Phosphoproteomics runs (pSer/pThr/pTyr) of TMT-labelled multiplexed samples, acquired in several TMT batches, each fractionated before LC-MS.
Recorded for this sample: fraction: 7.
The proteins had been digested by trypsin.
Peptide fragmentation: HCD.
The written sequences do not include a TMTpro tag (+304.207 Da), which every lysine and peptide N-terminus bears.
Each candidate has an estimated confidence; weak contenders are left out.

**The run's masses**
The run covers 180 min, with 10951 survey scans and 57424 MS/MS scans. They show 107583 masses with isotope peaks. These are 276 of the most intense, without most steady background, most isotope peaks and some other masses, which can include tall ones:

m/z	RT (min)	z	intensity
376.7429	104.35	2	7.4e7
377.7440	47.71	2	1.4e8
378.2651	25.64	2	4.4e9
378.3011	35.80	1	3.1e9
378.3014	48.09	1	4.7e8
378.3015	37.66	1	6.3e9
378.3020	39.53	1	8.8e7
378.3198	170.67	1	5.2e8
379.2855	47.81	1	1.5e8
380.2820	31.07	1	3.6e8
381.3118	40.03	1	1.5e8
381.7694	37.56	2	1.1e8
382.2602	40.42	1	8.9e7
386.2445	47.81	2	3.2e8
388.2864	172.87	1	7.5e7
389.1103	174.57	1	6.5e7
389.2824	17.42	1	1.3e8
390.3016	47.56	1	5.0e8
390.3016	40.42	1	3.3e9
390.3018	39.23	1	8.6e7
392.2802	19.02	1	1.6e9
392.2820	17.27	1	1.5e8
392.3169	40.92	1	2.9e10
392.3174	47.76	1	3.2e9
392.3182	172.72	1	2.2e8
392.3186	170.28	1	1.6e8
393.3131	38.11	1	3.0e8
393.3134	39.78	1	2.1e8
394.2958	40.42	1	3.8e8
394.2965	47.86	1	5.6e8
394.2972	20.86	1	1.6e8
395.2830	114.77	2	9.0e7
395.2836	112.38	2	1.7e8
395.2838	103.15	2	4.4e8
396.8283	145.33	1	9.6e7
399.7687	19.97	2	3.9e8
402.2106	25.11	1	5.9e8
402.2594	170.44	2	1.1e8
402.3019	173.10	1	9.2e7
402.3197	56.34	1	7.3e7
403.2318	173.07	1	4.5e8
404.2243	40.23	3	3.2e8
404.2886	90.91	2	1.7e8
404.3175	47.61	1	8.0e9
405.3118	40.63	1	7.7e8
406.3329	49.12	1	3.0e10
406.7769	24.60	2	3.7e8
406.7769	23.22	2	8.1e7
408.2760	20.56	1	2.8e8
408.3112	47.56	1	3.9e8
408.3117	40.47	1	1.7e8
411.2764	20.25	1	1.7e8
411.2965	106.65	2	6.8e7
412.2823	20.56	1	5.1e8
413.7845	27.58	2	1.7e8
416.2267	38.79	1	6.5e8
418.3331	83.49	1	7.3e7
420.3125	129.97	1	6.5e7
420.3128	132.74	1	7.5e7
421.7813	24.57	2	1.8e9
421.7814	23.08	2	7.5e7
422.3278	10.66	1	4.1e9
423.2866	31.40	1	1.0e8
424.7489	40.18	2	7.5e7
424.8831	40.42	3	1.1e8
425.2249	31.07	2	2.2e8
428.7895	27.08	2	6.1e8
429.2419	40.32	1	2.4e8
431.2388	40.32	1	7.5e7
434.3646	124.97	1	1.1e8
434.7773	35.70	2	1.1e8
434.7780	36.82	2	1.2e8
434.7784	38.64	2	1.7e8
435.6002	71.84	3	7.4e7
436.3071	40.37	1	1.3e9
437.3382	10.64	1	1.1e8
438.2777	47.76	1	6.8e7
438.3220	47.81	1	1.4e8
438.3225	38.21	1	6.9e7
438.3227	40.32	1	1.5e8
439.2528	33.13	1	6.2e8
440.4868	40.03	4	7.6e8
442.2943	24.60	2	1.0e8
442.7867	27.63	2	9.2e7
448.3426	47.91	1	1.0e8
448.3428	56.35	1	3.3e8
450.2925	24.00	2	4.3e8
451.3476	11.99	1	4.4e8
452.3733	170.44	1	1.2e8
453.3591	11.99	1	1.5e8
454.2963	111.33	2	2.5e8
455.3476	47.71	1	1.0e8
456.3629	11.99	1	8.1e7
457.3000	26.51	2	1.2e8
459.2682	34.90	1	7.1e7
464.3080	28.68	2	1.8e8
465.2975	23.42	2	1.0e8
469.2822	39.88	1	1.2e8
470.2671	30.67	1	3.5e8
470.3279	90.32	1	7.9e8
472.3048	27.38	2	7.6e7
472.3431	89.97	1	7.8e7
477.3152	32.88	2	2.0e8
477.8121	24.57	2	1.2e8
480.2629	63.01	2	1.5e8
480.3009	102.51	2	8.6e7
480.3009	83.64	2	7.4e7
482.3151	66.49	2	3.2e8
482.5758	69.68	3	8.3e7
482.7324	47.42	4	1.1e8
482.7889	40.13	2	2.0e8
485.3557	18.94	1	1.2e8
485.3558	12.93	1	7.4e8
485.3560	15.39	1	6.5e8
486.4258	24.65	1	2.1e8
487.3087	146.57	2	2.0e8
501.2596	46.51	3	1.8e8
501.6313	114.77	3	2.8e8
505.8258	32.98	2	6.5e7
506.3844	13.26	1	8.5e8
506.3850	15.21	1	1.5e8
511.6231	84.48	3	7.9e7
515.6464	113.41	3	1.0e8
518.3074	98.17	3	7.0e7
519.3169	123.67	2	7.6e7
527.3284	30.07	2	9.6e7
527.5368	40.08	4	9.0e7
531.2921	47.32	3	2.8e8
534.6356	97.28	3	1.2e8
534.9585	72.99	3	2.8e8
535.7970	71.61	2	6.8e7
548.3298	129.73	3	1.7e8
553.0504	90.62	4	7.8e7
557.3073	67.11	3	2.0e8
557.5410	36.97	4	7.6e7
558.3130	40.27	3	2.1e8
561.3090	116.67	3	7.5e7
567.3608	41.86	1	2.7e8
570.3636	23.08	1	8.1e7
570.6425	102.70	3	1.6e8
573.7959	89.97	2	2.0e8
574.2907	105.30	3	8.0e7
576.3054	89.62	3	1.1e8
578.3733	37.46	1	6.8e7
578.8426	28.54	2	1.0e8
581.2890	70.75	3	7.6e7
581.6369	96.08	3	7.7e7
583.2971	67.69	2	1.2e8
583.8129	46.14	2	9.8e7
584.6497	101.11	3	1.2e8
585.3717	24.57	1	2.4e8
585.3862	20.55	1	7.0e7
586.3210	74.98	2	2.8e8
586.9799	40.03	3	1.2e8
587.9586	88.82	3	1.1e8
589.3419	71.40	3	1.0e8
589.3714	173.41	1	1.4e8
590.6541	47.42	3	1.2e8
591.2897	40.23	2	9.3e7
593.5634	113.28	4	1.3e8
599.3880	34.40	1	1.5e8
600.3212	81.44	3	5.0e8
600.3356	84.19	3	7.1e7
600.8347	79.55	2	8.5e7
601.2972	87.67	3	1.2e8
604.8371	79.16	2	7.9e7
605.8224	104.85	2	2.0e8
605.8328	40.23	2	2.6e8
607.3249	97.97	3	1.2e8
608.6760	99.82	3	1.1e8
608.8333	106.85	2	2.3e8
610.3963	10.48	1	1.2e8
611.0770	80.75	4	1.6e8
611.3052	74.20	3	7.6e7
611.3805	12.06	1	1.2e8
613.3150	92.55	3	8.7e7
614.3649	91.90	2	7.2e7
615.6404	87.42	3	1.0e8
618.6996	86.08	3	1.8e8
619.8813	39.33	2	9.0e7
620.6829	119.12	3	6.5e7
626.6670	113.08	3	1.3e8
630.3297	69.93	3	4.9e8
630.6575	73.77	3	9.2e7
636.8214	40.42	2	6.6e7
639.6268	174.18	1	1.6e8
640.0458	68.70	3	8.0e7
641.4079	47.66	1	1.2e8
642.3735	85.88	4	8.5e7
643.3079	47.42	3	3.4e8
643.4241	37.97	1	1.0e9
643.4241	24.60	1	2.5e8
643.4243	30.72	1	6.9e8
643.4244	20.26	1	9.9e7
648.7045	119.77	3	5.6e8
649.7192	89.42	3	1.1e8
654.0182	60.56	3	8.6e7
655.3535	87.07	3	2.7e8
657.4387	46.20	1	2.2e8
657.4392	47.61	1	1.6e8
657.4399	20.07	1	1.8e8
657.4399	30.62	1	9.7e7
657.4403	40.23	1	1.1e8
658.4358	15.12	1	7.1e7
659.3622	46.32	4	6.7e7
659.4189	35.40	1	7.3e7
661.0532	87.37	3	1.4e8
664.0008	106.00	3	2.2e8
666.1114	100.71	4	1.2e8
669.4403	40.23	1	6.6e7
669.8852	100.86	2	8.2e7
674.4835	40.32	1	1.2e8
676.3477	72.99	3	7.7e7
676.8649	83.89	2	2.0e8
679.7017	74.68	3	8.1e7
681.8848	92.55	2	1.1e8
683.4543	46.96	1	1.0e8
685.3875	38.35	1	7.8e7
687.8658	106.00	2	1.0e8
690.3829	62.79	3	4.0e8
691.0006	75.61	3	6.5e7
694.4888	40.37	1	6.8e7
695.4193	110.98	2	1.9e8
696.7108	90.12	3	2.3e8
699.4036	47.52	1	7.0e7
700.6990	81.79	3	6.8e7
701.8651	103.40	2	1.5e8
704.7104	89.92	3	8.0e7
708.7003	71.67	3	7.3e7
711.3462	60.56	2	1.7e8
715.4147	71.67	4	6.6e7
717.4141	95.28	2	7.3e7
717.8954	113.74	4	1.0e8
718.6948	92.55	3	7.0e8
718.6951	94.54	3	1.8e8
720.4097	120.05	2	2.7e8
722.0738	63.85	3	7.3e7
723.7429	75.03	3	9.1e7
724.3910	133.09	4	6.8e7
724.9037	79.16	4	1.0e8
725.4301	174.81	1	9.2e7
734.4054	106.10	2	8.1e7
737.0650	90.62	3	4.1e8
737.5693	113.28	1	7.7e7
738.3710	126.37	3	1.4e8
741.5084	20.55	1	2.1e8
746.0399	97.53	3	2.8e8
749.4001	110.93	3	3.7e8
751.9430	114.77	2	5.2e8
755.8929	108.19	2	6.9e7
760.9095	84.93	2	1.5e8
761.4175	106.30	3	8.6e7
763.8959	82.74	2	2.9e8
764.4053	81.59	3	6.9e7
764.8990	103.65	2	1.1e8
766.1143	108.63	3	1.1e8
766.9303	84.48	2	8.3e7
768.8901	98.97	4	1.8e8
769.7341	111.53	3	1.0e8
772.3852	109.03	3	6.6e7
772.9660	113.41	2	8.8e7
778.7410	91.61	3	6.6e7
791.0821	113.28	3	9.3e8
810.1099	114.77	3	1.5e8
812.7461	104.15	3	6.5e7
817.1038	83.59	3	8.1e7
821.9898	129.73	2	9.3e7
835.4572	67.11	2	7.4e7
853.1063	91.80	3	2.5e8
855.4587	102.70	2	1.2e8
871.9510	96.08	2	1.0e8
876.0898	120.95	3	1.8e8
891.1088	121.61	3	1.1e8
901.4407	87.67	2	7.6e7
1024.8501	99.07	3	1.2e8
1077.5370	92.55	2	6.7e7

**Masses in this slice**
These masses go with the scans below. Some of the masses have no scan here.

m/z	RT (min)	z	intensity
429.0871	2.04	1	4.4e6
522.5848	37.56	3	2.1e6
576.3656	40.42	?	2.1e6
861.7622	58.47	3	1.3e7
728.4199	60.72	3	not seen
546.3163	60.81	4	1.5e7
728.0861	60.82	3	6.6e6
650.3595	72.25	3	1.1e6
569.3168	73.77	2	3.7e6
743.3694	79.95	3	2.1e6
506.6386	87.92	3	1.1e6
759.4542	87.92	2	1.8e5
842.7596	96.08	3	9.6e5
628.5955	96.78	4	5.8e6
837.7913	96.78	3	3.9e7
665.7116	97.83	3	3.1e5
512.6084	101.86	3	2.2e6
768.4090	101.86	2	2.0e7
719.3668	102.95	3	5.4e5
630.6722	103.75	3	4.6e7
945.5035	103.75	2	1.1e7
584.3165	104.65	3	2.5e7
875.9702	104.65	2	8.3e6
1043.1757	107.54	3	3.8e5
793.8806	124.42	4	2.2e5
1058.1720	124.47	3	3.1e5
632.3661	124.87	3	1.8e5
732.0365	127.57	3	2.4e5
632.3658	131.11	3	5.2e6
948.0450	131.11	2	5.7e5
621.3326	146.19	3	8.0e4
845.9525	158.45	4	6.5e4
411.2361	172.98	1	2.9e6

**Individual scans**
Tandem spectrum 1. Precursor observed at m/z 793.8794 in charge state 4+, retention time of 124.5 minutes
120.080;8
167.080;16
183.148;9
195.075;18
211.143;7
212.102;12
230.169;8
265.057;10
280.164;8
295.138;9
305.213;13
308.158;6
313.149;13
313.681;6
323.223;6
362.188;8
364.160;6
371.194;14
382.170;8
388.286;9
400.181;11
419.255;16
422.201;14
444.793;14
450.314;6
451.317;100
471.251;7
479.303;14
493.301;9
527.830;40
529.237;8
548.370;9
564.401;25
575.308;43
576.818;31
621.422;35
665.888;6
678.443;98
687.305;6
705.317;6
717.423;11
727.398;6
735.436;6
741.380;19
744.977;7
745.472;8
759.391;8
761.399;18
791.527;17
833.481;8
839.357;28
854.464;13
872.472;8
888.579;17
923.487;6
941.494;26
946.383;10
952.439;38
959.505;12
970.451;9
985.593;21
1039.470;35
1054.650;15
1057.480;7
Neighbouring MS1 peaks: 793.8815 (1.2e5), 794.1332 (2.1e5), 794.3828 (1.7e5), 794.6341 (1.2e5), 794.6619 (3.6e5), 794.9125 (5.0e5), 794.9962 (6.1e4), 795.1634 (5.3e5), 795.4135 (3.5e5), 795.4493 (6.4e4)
Peak labels: y1 451.317, y2 564.401, y3 621.422, y4 678.443, y5 791.527, y6 888.579, y6^2+ 444.793, y8^2+ 576.818, b1 419.255, b6 970.451, b7 1057.480, y7-H3PO4^2+ 479.303, y8-H3PO4 1054.650, y8-H3PO4^2+ 527.830, b3-H3PO4 575.308, b5-H3PO4 759.391, b5-H2O 839.357, b6-H3PO4 872.472, b6-H2O 952.439, b7-H3PO4 959.505, b7-H2O 1039.470, int(PL-CO) 183.148, int(PL) 211.143, int(PN) 212.102, int(S(+79.97)P) 265.057, int(PNT-H2O) 295.138, int(PNT) 313.149, int(SPNT) 400.181, Imm-F 120.080, whole tag 305.213
Possible identities:
- NSS(+79.97)PSISPNTSFASDGSPS(+79.97)PLGGIK - 0.80
- NS(+79.97)SPSISPNTSFASDGSPS(+79.97)PLGGIK - 0.15

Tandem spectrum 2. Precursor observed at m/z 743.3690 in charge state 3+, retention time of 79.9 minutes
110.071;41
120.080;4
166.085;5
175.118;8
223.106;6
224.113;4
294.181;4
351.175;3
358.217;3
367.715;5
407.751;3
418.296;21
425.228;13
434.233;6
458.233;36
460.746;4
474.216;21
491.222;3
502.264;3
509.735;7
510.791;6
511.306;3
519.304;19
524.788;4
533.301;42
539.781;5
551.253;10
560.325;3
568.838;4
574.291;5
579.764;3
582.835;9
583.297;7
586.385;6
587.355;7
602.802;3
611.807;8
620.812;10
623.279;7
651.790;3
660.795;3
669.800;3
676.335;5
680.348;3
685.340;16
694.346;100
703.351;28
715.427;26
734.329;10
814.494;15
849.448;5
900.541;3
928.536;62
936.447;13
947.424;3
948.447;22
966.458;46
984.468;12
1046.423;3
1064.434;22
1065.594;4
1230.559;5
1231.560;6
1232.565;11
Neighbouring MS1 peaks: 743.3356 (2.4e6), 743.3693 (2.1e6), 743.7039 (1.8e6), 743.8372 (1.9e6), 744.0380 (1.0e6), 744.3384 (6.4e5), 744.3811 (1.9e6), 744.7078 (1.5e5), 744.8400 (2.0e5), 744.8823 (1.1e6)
Peak labels: y1 175.118, y4 458.233, y10 1064.434, b1 418.296, b3 586.385, b4 715.427, b5 814.494, b6 928.536, b7 1065.594, b7^2+ 533.301, b8^2+ 582.835, y10-H3PO4 966.458, y10-H2O 1046.423, b7-NH3^2+ 524.788, a6 900.541, int(VNH) 351.175, Imm-H 110.071
Possible identities:
- LPAEVNHVPSGPST(+79.97)PADR - 0.75
- LPAEVNHVPSGPS(+79.97)TPADR - 0.15

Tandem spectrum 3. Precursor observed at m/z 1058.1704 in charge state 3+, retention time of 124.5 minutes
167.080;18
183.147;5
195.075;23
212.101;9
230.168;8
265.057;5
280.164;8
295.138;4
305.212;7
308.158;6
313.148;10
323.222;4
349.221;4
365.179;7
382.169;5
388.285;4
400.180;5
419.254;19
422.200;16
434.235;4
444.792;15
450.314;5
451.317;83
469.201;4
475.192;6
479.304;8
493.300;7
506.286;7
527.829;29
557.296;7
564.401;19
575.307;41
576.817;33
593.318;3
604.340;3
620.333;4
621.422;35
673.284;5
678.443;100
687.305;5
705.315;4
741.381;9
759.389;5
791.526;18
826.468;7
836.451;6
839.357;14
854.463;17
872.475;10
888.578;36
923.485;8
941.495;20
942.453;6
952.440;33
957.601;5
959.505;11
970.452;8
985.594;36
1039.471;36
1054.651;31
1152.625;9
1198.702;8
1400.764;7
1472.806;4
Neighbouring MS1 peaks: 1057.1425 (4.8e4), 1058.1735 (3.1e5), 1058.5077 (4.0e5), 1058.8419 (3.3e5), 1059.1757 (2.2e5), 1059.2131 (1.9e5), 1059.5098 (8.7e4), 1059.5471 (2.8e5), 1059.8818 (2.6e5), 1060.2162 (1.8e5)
Peak labels: y1 451.317, y2 564.401, y3 621.422, y4 678.443, y5 791.526, y6 888.578, y6^2+ 444.792, y8 1152.625, y8^2+ 576.817, y9^2+ 620.333, b1 419.254, b2 506.286, b3 673.284, b6 970.452, y7-H3PO4 957.601, y7-H3PO4^2+ 479.304, y8-H3PO4 1054.651, y8-H3PO4^2+ 527.829, y10-H3PO4 1198.702, y12-H3PO4 1400.764, b3-H3PO4 575.307, b5-H3PO4 759.389, b5-H2O 839.357, b6-H3PO4 872.475, b6-H2O 952.440, b7-H3PO4 959.505, b7-H2O 1039.471, a6 942.453, int(PN) 212.101, int(S(+79.97)P) 265.057, int(PNT-H2O) 295.138, int(PNT) 313.148, int(SPNT) 400.180, int(PS(+79.97)PL) 475.192, whole tag 305.212
Possible identities:
- NSS(+79.97)PSISPNTSFASDGSPS(+79.97)PLGGIK - 0.98

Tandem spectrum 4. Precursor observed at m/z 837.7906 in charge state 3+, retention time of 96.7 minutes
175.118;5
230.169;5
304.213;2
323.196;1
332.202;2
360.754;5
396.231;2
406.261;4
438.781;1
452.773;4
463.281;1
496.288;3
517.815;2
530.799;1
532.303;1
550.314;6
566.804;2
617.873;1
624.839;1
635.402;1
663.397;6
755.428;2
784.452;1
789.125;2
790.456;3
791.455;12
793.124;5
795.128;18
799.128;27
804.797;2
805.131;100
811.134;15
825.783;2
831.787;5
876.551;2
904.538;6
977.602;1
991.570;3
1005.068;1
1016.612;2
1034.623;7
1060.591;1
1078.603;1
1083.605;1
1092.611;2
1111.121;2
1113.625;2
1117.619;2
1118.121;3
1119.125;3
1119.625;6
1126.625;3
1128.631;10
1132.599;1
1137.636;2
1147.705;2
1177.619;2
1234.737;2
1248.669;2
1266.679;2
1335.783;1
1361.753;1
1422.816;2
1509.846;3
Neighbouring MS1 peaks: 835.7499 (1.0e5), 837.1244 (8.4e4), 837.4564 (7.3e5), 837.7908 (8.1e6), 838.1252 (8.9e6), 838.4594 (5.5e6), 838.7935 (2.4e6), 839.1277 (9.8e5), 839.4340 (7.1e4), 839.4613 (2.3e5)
Peak labels: y1 175.118, y2^2+ 304.213, y3^2+ 360.754, y7 1132.599, y7^2+ 566.804, b1 406.261, b2 463.281, b3 550.314, b4 663.397, b5 791.455, b6 904.538, b7 991.570, b8 1078.603, b10 1266.679, y5-H3PO4 876.551, y5-H3PO4^2+ 438.781, y6-H3PO4 977.602, y7-H3PO4 1034.623, y7-H3PO4^2+ 517.815, y8-H3PO4 1147.705, y9-H3PO4 1234.737, y9-H3PO4^2+ 617.873, y10-H3PO4 1335.783, y11-H3PO4 1422.816, y12-H3PO4 1509.846, y12-H3PO4^2+ 755.428, b3-H2O 532.303, b8-H2O 1060.591, b10-H2O 1248.669, b11-H2O 1361.753, a4 635.402, precursor-H3PO4^3+ 805.131, precursor-H2O^3+ 831.787
Possible identities:
- TGSLQLSSTSIGTSS(+79.97)LKR - 0.55
- TGSLQLSSTSIGTS(+79.97)SLKR - 0.40

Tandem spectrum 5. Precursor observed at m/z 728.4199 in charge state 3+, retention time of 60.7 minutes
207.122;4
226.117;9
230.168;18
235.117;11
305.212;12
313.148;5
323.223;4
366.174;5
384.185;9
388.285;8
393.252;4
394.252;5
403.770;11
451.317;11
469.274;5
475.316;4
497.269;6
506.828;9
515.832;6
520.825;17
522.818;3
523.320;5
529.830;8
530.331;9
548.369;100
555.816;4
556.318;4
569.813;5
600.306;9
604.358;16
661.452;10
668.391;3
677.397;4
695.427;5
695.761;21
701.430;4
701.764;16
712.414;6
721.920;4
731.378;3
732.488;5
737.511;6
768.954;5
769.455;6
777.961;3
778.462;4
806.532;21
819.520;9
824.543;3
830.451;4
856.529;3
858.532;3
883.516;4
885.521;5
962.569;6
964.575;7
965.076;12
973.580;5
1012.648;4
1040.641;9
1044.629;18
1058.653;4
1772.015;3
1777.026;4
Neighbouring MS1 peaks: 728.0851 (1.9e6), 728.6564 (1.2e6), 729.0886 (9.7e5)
Peak labels: y1 451.317, y2 548.369, y3 661.452, y4 732.488, y5 819.520, y7 1044.629, y7^2+ 522.818, b1 737.511, b4^2+ 569.813, b2-H3PO4 806.532, b2-H3PO4^2+ 403.770, b4-H3PO4 1040.641, b4-H3PO4^2+ 520.825, b8-H3PO4^2+ 712.414, b9-H3PO4^2+ 768.954, precursor-H3PO4^3+ 695.427, int(PH-CO) 207.122, int(PQ) 226.117, int(PH) 235.117, int(PQS) 313.148, int(PQSA) 384.185, int(PQSAL) 497.269, whole tag 305.212, y7^2+ iso1 523.320, precursor-H3PO4^3+ iso1 695.761, b9-H3PO4^2+ iso1 769.455
Possible identities:
- KS(+79.97)PHPQSALPK isolated at M+1 - 0.99

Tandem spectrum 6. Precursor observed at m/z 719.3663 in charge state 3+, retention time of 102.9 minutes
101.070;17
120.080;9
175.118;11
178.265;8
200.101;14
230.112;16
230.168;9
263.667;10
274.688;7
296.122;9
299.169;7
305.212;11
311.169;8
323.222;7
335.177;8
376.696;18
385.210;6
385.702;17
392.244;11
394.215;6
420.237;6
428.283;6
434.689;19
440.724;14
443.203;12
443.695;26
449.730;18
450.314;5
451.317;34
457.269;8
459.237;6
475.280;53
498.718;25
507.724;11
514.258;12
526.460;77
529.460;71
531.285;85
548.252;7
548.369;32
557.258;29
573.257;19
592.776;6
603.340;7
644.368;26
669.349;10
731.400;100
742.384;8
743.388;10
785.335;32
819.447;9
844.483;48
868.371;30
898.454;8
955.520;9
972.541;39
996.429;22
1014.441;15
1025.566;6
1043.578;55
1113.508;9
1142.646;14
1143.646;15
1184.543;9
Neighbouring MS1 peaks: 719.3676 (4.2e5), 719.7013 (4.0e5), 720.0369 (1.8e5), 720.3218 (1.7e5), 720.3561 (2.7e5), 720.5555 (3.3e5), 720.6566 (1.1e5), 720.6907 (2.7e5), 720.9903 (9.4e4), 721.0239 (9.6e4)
Peak labels: y1 175.118, y5 531.285, y6 644.368, y7 731.400, y8 844.483, y9 972.541, y10 1043.578, y11 1142.646, b1 392.244, b2 573.257, b4 785.335, b6 1014.441, b7 1113.508, b8 1184.543, y5-NH3 514.258, y9-NH3 955.520, y10-H2O 1025.566, b2-H3PO4 475.280, b5-H2O 868.371, b6-H2O 996.429, int(AQ) 200.101, int(TQ) 230.112, int(QVA) 299.169, Imm-Q 101.070, whole tag 305.212, y11 iso1 1143.646
Possible identities:
- ST(+79.97)PDTQVAQLSLPTASR - 0.95

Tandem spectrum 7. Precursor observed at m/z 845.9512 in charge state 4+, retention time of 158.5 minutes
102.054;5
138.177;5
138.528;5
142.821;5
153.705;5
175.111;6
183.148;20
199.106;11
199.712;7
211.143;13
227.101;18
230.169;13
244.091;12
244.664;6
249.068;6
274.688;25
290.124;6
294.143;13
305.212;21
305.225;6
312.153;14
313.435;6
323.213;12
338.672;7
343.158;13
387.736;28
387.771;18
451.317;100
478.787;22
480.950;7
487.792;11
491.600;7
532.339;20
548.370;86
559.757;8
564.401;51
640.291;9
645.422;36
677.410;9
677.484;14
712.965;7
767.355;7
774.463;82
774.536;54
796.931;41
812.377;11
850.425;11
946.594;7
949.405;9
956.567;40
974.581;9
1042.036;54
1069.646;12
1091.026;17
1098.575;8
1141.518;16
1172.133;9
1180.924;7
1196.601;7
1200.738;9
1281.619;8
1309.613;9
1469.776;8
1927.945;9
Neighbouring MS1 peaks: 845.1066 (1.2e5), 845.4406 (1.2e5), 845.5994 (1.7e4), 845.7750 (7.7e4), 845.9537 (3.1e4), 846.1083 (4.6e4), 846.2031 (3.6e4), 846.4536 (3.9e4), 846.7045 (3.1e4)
Peak labels: y1 451.317, y2 548.370, y2^2+ 274.688, y3 677.410, y4^2+ 387.736, y17^2+ 1091.026, b2 532.339, b3 645.422, b4 774.463, b6 974.581, b8 1200.738, y11-H3PO4 1469.776, y17-H3PO4^2+ 1042.036, y18-H3PO4^2+ 1098.575, b6-H2O 956.567, b7-H2O 1069.646, int(LP-CO) 183.148, int(PE-CO) 199.106, int(LP) 211.143, int(PE) 227.101, int(PDV) 312.153, Imm-E 102.054, whole tag 305.212
Possible identities:
- NLIELSLLPSDTGRPDVFS(+79.97)PAPEPK - 0.70
- NLIELSLLPS(+79.97)DTGRPDVFSPAPEPK - 0.10
- NLIELSLLPSDT(+79.97)GRPDVFSPAPEPK - 0.05

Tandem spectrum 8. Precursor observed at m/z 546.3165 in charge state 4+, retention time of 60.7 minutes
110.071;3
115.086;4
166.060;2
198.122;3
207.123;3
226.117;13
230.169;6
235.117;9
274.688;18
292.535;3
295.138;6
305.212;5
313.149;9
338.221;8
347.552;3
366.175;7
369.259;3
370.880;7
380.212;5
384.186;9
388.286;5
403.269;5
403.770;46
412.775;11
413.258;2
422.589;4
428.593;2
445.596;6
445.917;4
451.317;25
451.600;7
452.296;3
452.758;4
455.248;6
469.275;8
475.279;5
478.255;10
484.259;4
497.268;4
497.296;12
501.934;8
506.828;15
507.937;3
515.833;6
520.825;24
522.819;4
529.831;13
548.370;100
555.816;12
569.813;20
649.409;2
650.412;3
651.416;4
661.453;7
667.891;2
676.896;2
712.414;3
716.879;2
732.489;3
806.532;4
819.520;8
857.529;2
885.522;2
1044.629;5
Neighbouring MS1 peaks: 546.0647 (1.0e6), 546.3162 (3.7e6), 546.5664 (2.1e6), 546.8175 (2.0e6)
Peak labels: y1 451.317, y2 548.370, y2^2+ 274.688, y3 661.453, y4 732.489, y5 819.520, y7 1044.629, y7^2+ 522.819, b1^2+ 369.259, b2^2+ 452.758, b4^2+ 569.813, b4^3+ 380.212, b6^3+ 455.248, b7^3+ 484.259, b8^3+ 507.937, b2-H3PO4 806.532, b2-H3PO4^2+ 403.770, b3-H3PO4^2+ 452.296, b4-H3PO4^2+ 520.825, b7-H3PO4^2+ 676.896, b7-H2O^2+ 716.879, b8-H3PO4^2+ 712.414, int(PQ-CO) 198.122, int(PH-CO) 207.123, int(PQ) 226.117, int(PH) 235.117, int(PQS-H2O) 295.138, int(PQS) 313.149, int(PQSA) 384.186, int(PQSAL) 497.268, Imm-H 110.071, whole tag 305.212
Possible identities:
- KS(+79.97)PHPQSALPK - 0.99

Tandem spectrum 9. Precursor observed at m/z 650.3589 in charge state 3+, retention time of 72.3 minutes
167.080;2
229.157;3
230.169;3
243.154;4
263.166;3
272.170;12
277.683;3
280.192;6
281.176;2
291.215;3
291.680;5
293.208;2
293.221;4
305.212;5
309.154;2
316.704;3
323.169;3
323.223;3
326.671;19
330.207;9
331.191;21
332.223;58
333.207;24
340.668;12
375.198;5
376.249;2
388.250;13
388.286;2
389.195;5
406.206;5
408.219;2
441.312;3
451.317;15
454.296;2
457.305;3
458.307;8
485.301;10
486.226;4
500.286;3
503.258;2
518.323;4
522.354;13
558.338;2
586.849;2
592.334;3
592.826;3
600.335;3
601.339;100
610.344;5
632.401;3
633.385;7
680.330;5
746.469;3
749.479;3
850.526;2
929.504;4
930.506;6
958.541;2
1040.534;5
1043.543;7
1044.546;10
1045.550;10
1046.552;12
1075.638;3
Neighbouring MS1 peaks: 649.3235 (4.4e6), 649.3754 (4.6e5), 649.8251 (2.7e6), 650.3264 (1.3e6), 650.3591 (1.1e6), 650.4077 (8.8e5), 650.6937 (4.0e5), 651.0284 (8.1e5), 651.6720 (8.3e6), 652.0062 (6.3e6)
Peak labels: y1 451.317, y2 522.354, y4 749.479, y5 850.526, y7 1075.638, y8^2+ 586.849, b1 486.226, b3 680.330, y3-H2O 632.401, y3-NH3 633.385, b2-H3PO4 485.301, whole tag 305.212
Possible identities:
- T(+79.97)PPPPPQTVQAK - 0.90

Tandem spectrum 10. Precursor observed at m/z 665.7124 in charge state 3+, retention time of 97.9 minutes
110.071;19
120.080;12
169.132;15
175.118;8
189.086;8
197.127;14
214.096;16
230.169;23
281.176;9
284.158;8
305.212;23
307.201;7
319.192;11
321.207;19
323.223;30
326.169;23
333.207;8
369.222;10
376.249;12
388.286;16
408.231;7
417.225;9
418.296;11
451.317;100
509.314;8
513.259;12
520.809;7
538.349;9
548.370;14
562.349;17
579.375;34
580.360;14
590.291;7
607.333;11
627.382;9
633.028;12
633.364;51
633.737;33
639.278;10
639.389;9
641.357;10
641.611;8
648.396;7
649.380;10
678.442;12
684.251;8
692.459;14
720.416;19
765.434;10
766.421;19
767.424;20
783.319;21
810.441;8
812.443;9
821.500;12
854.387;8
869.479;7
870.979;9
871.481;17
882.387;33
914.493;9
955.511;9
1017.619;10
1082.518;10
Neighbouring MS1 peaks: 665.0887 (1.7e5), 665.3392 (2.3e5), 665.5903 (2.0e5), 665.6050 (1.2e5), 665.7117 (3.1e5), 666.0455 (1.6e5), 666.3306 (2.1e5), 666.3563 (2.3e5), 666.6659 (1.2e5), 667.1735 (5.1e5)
Peak labels: y1 451.317, y2 579.375, y3 678.442, y6^2+ 520.809, b6 955.511, y2-NH3 562.349, Imm-H 110.071, whole tag 305.212
Possible identities:
- ST(+79.97)VLGLPQHVQK - 0.30
- S(+79.97)TVLGLPQHVQK - 0.15
- anything else - 0.55

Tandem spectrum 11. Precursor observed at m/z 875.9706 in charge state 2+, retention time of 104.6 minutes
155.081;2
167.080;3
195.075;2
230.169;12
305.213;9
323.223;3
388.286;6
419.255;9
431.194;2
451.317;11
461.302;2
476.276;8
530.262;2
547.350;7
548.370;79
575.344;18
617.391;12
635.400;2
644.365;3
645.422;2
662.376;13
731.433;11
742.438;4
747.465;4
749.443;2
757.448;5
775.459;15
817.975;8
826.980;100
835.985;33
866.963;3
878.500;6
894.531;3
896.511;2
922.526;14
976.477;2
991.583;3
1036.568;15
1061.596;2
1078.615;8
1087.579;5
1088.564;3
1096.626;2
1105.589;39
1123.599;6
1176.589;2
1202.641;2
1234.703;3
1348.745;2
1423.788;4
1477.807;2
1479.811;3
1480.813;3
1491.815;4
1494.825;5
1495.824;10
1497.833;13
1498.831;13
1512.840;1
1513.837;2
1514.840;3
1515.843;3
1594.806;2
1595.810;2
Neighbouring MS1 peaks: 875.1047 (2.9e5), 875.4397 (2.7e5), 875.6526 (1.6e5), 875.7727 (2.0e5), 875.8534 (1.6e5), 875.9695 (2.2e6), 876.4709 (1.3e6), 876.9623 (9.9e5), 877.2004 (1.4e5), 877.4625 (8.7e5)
Peak labels: y1 451.317, y2 548.370, y5 976.477, y7 1176.589, b1 419.255, b2 476.276, b3 575.344, b4 662.376, b5 775.459, b6 922.526, b7 1036.568, y3-H3PO4 617.391, y4-H3PO4 731.433, y5-H3PO4 878.500, y6-H3PO4 991.583, y7-H3PO4 1078.615, y9-H3PO4 1234.703, b4-H2O 644.365, b5-H2O 757.448, b8-H3PO4 1105.589, b9-H3PO4 1202.641, a3 547.350, a5 747.465, a6 894.531, precursor-H3PO4^2+ 826.980, precursor-H2O^2+ 866.963, whole tag 305.213
Possible identities:
- NGVSLFNS(+79.97)PK - 0.99

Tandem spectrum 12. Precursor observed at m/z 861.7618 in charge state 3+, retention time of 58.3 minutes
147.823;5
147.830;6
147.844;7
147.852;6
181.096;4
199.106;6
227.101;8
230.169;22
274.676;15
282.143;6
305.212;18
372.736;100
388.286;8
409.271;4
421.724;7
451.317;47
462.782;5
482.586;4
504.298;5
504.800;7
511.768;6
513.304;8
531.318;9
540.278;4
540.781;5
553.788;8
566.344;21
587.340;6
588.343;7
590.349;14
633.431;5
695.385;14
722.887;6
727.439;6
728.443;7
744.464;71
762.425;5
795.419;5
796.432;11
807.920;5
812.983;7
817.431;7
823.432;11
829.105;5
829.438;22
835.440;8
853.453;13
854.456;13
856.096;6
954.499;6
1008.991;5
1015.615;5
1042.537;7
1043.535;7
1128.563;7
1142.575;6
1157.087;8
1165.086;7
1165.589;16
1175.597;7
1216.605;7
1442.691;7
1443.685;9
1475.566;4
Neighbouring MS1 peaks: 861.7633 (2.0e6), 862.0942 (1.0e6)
Peak labels: y1 451.317, y2 566.344, y3 695.385, y4 796.432, y5 853.453, y6 954.499, y8 1128.563, b2^2+ 274.676, b4^2+ 421.724, y5-H2O 835.440, b2-NH3 531.318, b4-H3PO4 744.464, b4-H3PO4^2+ 372.736, b6-H2O^2+ 511.768, a3 633.431, int(PT-H2O) 181.096, int(PT) 199.106, int(PE) 227.101, whole tag 305.212, y5 iso1 854.456
Possible identities:
- SRLT(+79.97)PTTPESSSTGTEDK isolated at M+1 - 0.95

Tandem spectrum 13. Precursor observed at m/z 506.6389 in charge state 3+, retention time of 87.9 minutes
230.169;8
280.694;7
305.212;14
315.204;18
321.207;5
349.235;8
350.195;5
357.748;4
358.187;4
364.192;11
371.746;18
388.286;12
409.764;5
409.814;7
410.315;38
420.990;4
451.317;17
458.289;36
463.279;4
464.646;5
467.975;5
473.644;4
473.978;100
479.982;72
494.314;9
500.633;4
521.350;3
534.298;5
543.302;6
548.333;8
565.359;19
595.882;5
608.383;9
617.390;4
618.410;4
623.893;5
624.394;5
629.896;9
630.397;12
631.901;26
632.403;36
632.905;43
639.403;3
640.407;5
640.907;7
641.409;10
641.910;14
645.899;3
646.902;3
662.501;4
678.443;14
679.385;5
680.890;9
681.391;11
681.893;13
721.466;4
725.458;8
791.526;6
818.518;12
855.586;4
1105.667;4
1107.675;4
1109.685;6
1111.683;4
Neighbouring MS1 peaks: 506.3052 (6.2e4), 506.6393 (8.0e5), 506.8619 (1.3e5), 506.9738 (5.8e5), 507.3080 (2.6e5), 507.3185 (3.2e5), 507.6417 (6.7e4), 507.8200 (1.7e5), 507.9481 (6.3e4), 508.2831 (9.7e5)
Peak labels: y1 451.317, y2 565.359, y3 678.443, y4 791.526, b2^2+ 280.694, b3^2+ 364.192, b6^2+ 534.298, y2-NH3 548.333, b3-H3PO4^2+ 315.204, b4-H3PO4^2+ 371.746, precursor-H3PO4^3+ 473.978, precursor-H2O^3+ 500.633, whole tag 305.212
Possible identities:
- VRS(+79.97)ILNK - 0.99

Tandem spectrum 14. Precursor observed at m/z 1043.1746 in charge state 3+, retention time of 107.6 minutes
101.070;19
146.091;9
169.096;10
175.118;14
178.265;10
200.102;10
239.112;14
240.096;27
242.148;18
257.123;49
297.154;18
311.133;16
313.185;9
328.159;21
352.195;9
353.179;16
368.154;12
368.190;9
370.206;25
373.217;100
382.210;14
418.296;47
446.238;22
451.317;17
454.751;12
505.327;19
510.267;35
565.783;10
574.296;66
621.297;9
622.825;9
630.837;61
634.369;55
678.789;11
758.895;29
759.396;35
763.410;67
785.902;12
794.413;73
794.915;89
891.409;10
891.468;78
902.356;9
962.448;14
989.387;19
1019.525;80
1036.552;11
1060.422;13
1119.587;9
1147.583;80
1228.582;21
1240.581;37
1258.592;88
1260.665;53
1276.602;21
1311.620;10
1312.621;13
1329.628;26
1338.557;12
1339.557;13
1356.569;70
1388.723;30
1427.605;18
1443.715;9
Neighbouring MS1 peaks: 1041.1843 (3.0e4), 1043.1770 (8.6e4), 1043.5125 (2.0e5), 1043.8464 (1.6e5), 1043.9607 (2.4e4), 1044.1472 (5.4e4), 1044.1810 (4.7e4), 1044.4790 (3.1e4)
Peak labels: y1 175.118, y3 373.217, y8 902.356, y9 989.387, y10 1060.422, y13 1356.569, y13^2+ 678.789, y14 1427.605, b1 418.296, b2 505.327, b3 634.369, b4 763.410, b5 891.468, b6 1019.525, b7 1147.583, b8 1260.665, b9 1388.723, y9-H3PO4 891.409, y10-H3PO4 962.448, y13-H3PO4 1258.592, y13-H2O 1338.557, y14-H3PO4 1329.628, a7 1119.587, int(AP) 169.096, int(QA) 200.102, int(QL) 242.148, int(QQ) 257.123, int(PAQ) 297.154, int(QAL) 313.185, int(QQA) 328.159, int(APAQ) 368.190, int(QQL) 370.206, Imm-Q 101.070, y13-H2O iso1 1339.557
Possible identities:
- ISEEQQQLQQALAPAQASSSSST(+79.97)PTR - 0.45
- ISEEQQQLQQALAPAQASSSSS(+79.97)TPTR - 0.15
- ISEEQQQLQQALAPAQASSSS(+79.97)STPTR - 0.15
- ISEEQQQLQQALAPAQASSS(+79.97)SSTPTR - 0.10

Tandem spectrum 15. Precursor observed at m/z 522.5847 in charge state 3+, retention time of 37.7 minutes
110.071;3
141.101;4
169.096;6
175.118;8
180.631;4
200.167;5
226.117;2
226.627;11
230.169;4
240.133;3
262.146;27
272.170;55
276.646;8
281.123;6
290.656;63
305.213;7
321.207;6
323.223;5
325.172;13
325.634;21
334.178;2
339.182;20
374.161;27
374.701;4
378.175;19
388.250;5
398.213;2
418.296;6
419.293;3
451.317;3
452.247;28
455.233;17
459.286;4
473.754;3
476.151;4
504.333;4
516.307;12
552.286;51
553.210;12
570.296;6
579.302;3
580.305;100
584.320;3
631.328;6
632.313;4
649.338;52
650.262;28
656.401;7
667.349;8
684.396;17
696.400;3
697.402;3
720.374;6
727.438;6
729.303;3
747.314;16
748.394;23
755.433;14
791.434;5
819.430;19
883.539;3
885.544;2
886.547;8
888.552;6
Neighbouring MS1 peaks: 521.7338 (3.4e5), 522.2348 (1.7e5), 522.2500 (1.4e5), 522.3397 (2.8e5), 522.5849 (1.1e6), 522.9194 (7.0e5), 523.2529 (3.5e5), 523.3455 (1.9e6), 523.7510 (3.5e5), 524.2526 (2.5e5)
Peak labels: y1 175.118, y2 272.170, y5 553.210, y6 650.262, y6^2+ 325.634, y7 747.314, y7^2+ 374.161, b1 452.247, b3 580.305, b5 748.394, b6 819.430, y4-H3PO4 398.213, y5-H3PO4 455.233, y6-H3PO4 552.286, y6-H3PO4^2+ 276.646, y7-H3PO4 649.338, y7-H2O 729.303, y7-H3PO4^2+ 325.172, y8-H3PO4 720.374, b2-CH4SO 459.286, b3-CH4SO 516.307, b5-CH4SO 684.396, b6-CH4SO 755.433, a6 791.434, int(PA-CO) 141.101, int(PA) 169.096, int(AGP) 226.117, int(PAA) 240.133, int(PPGGS(+79.97)) 476.151, whole tag 305.213
Possible identities:
- M(+15.99)AGPAAPPGGS(+79.97)PR - 0.99

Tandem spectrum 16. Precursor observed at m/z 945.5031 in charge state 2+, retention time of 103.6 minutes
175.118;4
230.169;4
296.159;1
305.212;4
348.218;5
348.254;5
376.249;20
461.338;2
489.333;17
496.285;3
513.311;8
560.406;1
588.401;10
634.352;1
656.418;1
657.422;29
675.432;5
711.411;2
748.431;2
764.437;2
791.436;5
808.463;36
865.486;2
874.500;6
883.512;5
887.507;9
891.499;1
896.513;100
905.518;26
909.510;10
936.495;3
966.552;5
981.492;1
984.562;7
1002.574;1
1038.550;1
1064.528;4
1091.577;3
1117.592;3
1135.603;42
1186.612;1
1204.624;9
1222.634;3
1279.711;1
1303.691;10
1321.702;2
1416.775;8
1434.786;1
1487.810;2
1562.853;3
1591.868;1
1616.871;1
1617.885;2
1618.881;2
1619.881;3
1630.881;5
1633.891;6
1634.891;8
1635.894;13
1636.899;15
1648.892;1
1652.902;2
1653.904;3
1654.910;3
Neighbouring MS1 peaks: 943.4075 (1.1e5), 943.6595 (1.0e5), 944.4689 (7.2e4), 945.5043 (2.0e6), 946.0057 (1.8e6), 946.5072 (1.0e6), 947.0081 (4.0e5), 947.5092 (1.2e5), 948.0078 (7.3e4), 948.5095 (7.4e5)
Peak labels: y1 175.118, y5 513.311, y7 711.411, y8 808.463, y9 909.510, y10 1038.550, y11 1135.603, b1 376.249, b2 489.333, b3 588.401, b6 981.492, y5-NH3 496.285, y8-NH3 791.436, y9-H2O 891.499, y11-H2O 1117.592, y12-H3PO4 1204.624, y13-H3PO4 1303.691, y14-H3PO4 1416.775, b4-H3PO4 657.422, b6-H3PO4 883.512, b7-H3PO4 984.562, b7-H2O 1064.528, b10-H3PO4 1279.711, a1 348.254, a2 461.338, a3 560.406, precursor-H3PO4^2+ 896.513, precursor-H2O^2+ 936.495, int(TPP) 296.159, whole tag 305.212
Possible identities:
- ALVS(+79.97)PETPPTPGALR - 0.99

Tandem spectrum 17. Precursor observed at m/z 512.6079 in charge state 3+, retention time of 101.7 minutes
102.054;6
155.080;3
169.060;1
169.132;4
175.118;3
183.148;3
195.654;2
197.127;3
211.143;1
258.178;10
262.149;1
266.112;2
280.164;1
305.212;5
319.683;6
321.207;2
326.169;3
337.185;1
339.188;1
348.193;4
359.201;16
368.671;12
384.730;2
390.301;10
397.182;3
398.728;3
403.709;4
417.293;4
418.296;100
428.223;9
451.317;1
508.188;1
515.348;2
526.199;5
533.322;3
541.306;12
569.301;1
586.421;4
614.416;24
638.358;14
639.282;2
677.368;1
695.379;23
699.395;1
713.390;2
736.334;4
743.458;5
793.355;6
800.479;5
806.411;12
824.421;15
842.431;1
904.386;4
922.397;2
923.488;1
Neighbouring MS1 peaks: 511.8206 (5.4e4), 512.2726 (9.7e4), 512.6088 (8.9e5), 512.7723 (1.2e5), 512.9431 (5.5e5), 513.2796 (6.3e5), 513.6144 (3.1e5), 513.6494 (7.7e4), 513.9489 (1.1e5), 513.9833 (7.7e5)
Peak labels: y1 175.118, y2 262.149, y3 359.201, y4 526.199, y5 639.282, y6 736.334, y6^2+ 368.671, y7 793.355, y7^2+ 397.182, y8 922.397, b1 418.296, b2 515.348, b3 614.416, b4 743.458, b5 800.479, y4-H3PO4 428.223, y4-H2O 508.188, y5-H3PO4 541.306, y6-H3PO4 638.358, y6-H3PO4^2+ 319.683, y7-H3PO4 695.379, y7-H3PO4^2+ 348.193, y8-H3PO4 824.421, y8-H2O 904.386, y9-H3PO4 923.488, a1 390.301, a3 586.421, int(GP) 155.080, int(PV-CO) 169.132, int(PL-CO) 183.148, int(PV) 197.127, int(PL) 211.143, int(PVE) 326.169, Imm-E 102.054, whole tag 305.212
Possible identities:
- IPVEGPLS(+79.97)PSR - 0.99

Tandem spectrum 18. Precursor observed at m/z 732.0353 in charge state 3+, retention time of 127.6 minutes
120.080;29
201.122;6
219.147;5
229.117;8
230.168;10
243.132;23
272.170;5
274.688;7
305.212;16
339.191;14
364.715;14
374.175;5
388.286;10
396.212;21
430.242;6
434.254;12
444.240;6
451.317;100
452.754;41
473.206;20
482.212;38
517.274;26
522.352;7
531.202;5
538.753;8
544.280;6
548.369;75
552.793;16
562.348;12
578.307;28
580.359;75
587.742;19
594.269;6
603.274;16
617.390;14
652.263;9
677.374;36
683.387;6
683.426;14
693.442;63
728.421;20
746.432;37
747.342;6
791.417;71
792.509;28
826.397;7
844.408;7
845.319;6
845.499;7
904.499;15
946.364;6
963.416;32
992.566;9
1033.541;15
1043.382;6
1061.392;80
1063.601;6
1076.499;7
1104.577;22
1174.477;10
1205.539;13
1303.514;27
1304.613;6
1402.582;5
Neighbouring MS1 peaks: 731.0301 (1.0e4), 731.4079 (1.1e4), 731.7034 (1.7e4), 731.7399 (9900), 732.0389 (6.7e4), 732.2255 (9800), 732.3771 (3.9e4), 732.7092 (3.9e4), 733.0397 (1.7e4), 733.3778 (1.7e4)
Peak labels: y1 451.317, y2 580.359, y3 693.442, y4 792.509, b1 434.254, b4 845.319, b5 946.364, b6 1061.392, b7 1174.477, b8 1303.514, b9 1402.582, y2-H2O 562.348, b4-H3PO4 747.342, b6-H3PO4 963.416, b6-H2O 1043.382, b7-H3PO4 1076.499, b8-H3PO4 1205.539, b9-H3PO4 1304.613, whole tag 305.212
Possible identities:
- EES(+79.97)DTDLEVVLEK - 0.95

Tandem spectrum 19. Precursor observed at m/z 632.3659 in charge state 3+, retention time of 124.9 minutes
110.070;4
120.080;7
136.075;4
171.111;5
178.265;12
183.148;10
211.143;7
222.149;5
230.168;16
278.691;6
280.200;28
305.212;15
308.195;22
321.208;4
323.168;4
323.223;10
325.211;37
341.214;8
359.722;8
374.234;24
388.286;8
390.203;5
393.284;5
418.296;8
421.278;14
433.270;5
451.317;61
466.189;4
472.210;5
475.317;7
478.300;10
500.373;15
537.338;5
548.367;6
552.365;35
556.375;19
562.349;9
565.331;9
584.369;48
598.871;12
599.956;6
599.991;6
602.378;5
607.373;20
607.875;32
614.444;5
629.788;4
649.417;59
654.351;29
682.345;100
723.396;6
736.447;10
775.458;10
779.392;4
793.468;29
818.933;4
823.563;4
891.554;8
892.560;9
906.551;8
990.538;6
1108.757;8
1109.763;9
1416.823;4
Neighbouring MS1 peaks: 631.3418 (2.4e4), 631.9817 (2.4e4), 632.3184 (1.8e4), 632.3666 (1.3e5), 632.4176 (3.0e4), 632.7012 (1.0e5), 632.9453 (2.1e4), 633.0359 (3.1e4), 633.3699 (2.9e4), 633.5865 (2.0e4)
Peak labels: y1 451.317, y2 552.365, y3 649.417, y3^2+ 325.211, y4 736.447, y5 793.468, y6 906.551, y9^2+ 607.373, b1 472.210, b3 682.345, b4 779.392, y4-H2O^2+ 359.722, y5-H2O 775.458, b3-H3PO4 584.369, b6-H3PO4 891.554, a3 654.351, int(LG) 171.111, int(PL-CO) 183.148, int(PL) 211.143, int(PLP) 308.195, int(LPPI) 421.278, int(PPILG) 478.300, int(PPILGS) 565.331, whole tag 305.212, b6-H3PO4 iso1 892.560
Possible identities:
- S(+79.97)PLPPILGSPTK - 0.99

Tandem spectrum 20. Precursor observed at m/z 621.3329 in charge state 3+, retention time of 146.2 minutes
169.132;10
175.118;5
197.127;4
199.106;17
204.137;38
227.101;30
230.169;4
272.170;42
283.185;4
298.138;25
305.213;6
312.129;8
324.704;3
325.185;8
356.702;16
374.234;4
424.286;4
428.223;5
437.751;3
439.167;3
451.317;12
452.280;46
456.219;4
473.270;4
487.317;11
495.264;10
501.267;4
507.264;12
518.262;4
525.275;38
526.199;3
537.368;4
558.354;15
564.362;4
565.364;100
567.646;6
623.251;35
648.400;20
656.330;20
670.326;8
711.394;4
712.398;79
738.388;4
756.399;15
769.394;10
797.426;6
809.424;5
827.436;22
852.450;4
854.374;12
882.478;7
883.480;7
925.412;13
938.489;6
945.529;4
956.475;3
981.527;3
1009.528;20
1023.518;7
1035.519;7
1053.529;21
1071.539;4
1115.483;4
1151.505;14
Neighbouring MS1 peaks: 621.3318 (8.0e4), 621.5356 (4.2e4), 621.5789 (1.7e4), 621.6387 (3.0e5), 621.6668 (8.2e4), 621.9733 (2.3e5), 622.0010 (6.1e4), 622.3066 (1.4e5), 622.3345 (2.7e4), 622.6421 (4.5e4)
Peak labels: y1 175.118, y5 670.326, y6 769.394, y7 882.478, b3 656.330, b5 852.450, b2-H3PO4 487.317, b3-H3PO4 558.354, whole tag 305.213, y7 iso1 883.480
Possible identities:
- S(+79.97)IAPVQLVNFAYR - 0.70
- anything else - 0.30

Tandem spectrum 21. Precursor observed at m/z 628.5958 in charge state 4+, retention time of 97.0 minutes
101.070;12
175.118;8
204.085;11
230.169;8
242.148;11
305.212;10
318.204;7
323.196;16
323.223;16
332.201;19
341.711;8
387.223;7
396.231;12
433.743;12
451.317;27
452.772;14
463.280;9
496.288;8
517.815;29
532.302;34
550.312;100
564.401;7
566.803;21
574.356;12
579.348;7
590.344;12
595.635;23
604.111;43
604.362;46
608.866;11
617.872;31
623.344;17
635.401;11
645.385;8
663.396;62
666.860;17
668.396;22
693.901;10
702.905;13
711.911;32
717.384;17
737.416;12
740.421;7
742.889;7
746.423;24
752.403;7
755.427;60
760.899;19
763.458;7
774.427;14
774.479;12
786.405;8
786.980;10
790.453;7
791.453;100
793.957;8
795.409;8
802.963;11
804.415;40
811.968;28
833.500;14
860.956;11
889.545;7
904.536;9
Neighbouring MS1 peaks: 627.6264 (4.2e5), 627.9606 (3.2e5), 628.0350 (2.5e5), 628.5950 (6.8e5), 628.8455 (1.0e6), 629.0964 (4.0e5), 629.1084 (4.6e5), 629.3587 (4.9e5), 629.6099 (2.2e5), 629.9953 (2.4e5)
Peak labels: y1 175.118, y7^2+ 566.803, y8^2+ 623.344, y9^2+ 666.860, y10^2+ 717.384, y11^2+ 760.899, y12^2+ 804.415, y13^2+ 860.956, b2 463.280, b3 550.312, b4 663.396, b5 791.453, b6 904.536, y7-H3PO4^2+ 517.815, y8-H3PO4^2+ 574.356, y9-H3PO4^2+ 617.872, y10-H3PO4^2+ 668.396, y11-H3PO4^2+ 711.911, y12-H3PO4^2+ 755.427, y12-H2O^2+ 795.409, y13-H3PO4^2+ 811.968, b3-H2O 532.302, b4-H2O 645.385, b5-NH3 774.427, a4 635.401, a5 763.458, int(LQ) 242.148, Imm-Q 101.070, whole tag 305.212
Possible identities:
- TGSLQLSSTSIGTSS(+79.97)LKR - 0.35
- TGSLQLSSTSIGTS(+79.97)SLKR - 0.35
- TGSLQLSSTSIGT(+79.97)SSLKR - 0.25

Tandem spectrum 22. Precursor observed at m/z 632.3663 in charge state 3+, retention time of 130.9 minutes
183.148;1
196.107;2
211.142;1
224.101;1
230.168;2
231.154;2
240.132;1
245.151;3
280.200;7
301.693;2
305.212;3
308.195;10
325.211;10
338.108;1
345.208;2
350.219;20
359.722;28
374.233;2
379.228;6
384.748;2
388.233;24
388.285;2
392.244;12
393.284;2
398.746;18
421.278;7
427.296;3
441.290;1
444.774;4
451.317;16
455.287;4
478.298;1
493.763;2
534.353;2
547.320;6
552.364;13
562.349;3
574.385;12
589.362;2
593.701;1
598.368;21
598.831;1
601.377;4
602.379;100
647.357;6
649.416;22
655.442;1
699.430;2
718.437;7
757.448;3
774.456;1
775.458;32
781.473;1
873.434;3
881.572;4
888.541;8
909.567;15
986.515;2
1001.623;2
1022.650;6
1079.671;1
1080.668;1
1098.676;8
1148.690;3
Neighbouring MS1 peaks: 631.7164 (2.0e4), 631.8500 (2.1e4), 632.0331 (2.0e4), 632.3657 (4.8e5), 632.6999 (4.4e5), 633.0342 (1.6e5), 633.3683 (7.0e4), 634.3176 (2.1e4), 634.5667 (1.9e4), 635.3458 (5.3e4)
The same precursor as scan 19, but 6 min later. A modification may sit on another residue here, which would move the fragments between the two sites. The peaks in common include scan 19's y1, y2, y3 and y3^2+.
Peak labels: y1 451.317, y2 552.364, y3 649.416, y3^2+ 325.211, y5 873.434, y6 986.515, y6^2+ 493.763, y8^2+ 598.831, y9^2+ 647.357, b1 392.244, b3 602.379, b4 699.430, b6 909.567, b7 1022.650, b8 1079.671, y2-H2O 534.353, y4-H3PO4 718.437, y4-H3PO4^2+ 359.722, y5-H3PO4 775.458, y5-H3PO4^2+ 388.233, y6-H3PO4 888.541, y6-H3PO4^2+ 444.774, y7-H3PO4 1001.623, y8-H3PO4 1098.676, y9-H3PO4^2+ 598.368, b9-H3PO4 1148.690, a3 574.385, a6 881.572, int(PL-CO) 183.148, int(PL) 211.142, int(PLP) 308.195, int(LGS(+79.97)) 338.108, int(LPPI) 421.278, int(PPILG) 478.298, whole tag 305.212, b8 iso1 1080.668
Possible identities:
- SPLPPILGS(+79.97)PTK - 0.99

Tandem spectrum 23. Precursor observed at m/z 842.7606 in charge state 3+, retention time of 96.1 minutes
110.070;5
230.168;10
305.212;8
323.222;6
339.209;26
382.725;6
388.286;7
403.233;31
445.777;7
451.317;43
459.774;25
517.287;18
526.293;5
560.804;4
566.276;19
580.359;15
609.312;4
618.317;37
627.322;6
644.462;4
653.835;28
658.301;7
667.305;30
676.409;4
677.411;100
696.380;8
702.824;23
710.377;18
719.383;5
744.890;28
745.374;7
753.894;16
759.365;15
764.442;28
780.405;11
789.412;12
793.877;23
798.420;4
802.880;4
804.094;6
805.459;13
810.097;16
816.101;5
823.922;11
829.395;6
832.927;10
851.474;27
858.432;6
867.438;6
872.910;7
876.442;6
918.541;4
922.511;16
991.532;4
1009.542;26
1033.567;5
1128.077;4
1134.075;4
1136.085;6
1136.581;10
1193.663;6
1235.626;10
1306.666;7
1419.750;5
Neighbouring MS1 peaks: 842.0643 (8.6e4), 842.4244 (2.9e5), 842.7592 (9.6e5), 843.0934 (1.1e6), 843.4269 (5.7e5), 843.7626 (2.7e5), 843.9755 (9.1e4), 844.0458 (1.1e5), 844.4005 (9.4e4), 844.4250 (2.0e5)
Peak labels: y1 451.317, y2 580.359, y3 677.411, y3^2+ 339.209, y4 764.442, y4^2+ 382.725, y5 851.474, y6 922.511, y7 1009.542, y9 1193.663, b6^2+ 566.276, b8^2+ 667.305, b9^2+ 702.824, b10^2+ 759.365, b11^2+ 802.880, y7-H2O 991.532, b4-H3PO4 805.459, b4-H3PO4^2+ 403.233, b5-H3PO4 918.541, b5-H3PO4^2+ 459.774, b6-H3PO4 1033.567, b6-H3PO4^2+ 517.287, b7-H3PO4^2+ 560.804, b8-H3PO4 1235.626, b8-H3PO4^2+ 618.317, b8-H2O^2+ 658.301, b9-H3PO4 1306.666, b9-H3PO4^2+ 653.835, b10-H3PO4 1419.750, b10-H3PO4^2+ 710.377, b11-H3PO4^2+ 753.894, b11-H2O^2+ 793.877, b12-H3PO4^2+ 789.412, b12-H2O^2+ 829.395, b13-H3PO4^2+ 832.927, b13-H2O^2+ 872.910, b14-H3PO4^2+ 876.442, precursor-H3PO4^3+ 810.097, whole tag 305.212
Possible identities:
- NRFT(+79.97)IDSDAISASSPEK - 0.95

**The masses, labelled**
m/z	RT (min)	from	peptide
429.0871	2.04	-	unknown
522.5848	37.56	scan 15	M(+15.99)AGPAAPPGGS(+79.97)PR
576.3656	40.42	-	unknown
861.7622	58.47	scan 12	SRLT(+79.97)PTTPESSSTGTEDK isolated at M+1
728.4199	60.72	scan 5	KS(+79.97)PHPQSALPK isolated at M+1
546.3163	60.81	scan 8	KS(+79.97)PHPQSALPK
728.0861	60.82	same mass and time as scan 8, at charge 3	KS(+79.97)PHPQSALPK
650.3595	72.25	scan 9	T(+79.97)PPPPPQTVQAK
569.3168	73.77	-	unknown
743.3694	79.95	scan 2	LPAEVNHVPSGPST(+79.97)PADR (site uncertain)
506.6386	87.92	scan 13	VRS(+79.97)ILNK
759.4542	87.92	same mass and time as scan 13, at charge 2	VRS(+79.97)ILNK
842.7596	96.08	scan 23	NRFT(+79.97)IDSDAISASSPEK
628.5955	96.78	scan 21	TGSLQLSSTSIGTSS(+79.97)LKR (site uncertain)
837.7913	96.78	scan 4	TGSLQLSSTSIGTSS(+79.97)LKR (site uncertain)
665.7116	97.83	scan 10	ST(+79.97)VLGLPQHVQK (only a guess)
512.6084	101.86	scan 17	IPVEGPLS(+79.97)PSR
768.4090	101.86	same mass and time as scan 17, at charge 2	IPVEGPLS(+79.97)PSR
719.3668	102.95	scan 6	ST(+79.97)PDTQVAQLSLPTASR
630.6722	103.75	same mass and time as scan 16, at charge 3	ALVS(+79.97)PETPPTPGALR
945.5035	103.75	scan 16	ALVS(+79.97)PETPPTPGALR
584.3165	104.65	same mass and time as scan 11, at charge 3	NGVSLFNS(+79.97)PK
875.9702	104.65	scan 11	NGVSLFNS(+79.97)PK
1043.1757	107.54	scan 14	ISEEQQQLQQALAPAQASSSSST(+79.97)PTR (site uncertain)
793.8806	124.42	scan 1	NSS(+79.97)PSISPNTSFASDGSPS(+79.97)PLGGIK (site uncertain)
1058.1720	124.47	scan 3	NSS(+79.97)PSISPNTSFASDGSPS(+79.97)PLGGIK
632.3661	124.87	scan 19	S(+79.97)PLPPILGSPTK
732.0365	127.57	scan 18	EES(+79.97)DTDLEVVLEK
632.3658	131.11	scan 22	SPLPPILGS(+79.97)PTK
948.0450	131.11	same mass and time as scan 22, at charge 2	SPLPPILGS(+79.97)PTK
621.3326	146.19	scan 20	S(+79.97)IAPVQLVNFAYR (uncertain)
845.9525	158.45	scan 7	NLIELSLLPSDTGRPDVFS(+79.97)PAPEPK (site uncertain)
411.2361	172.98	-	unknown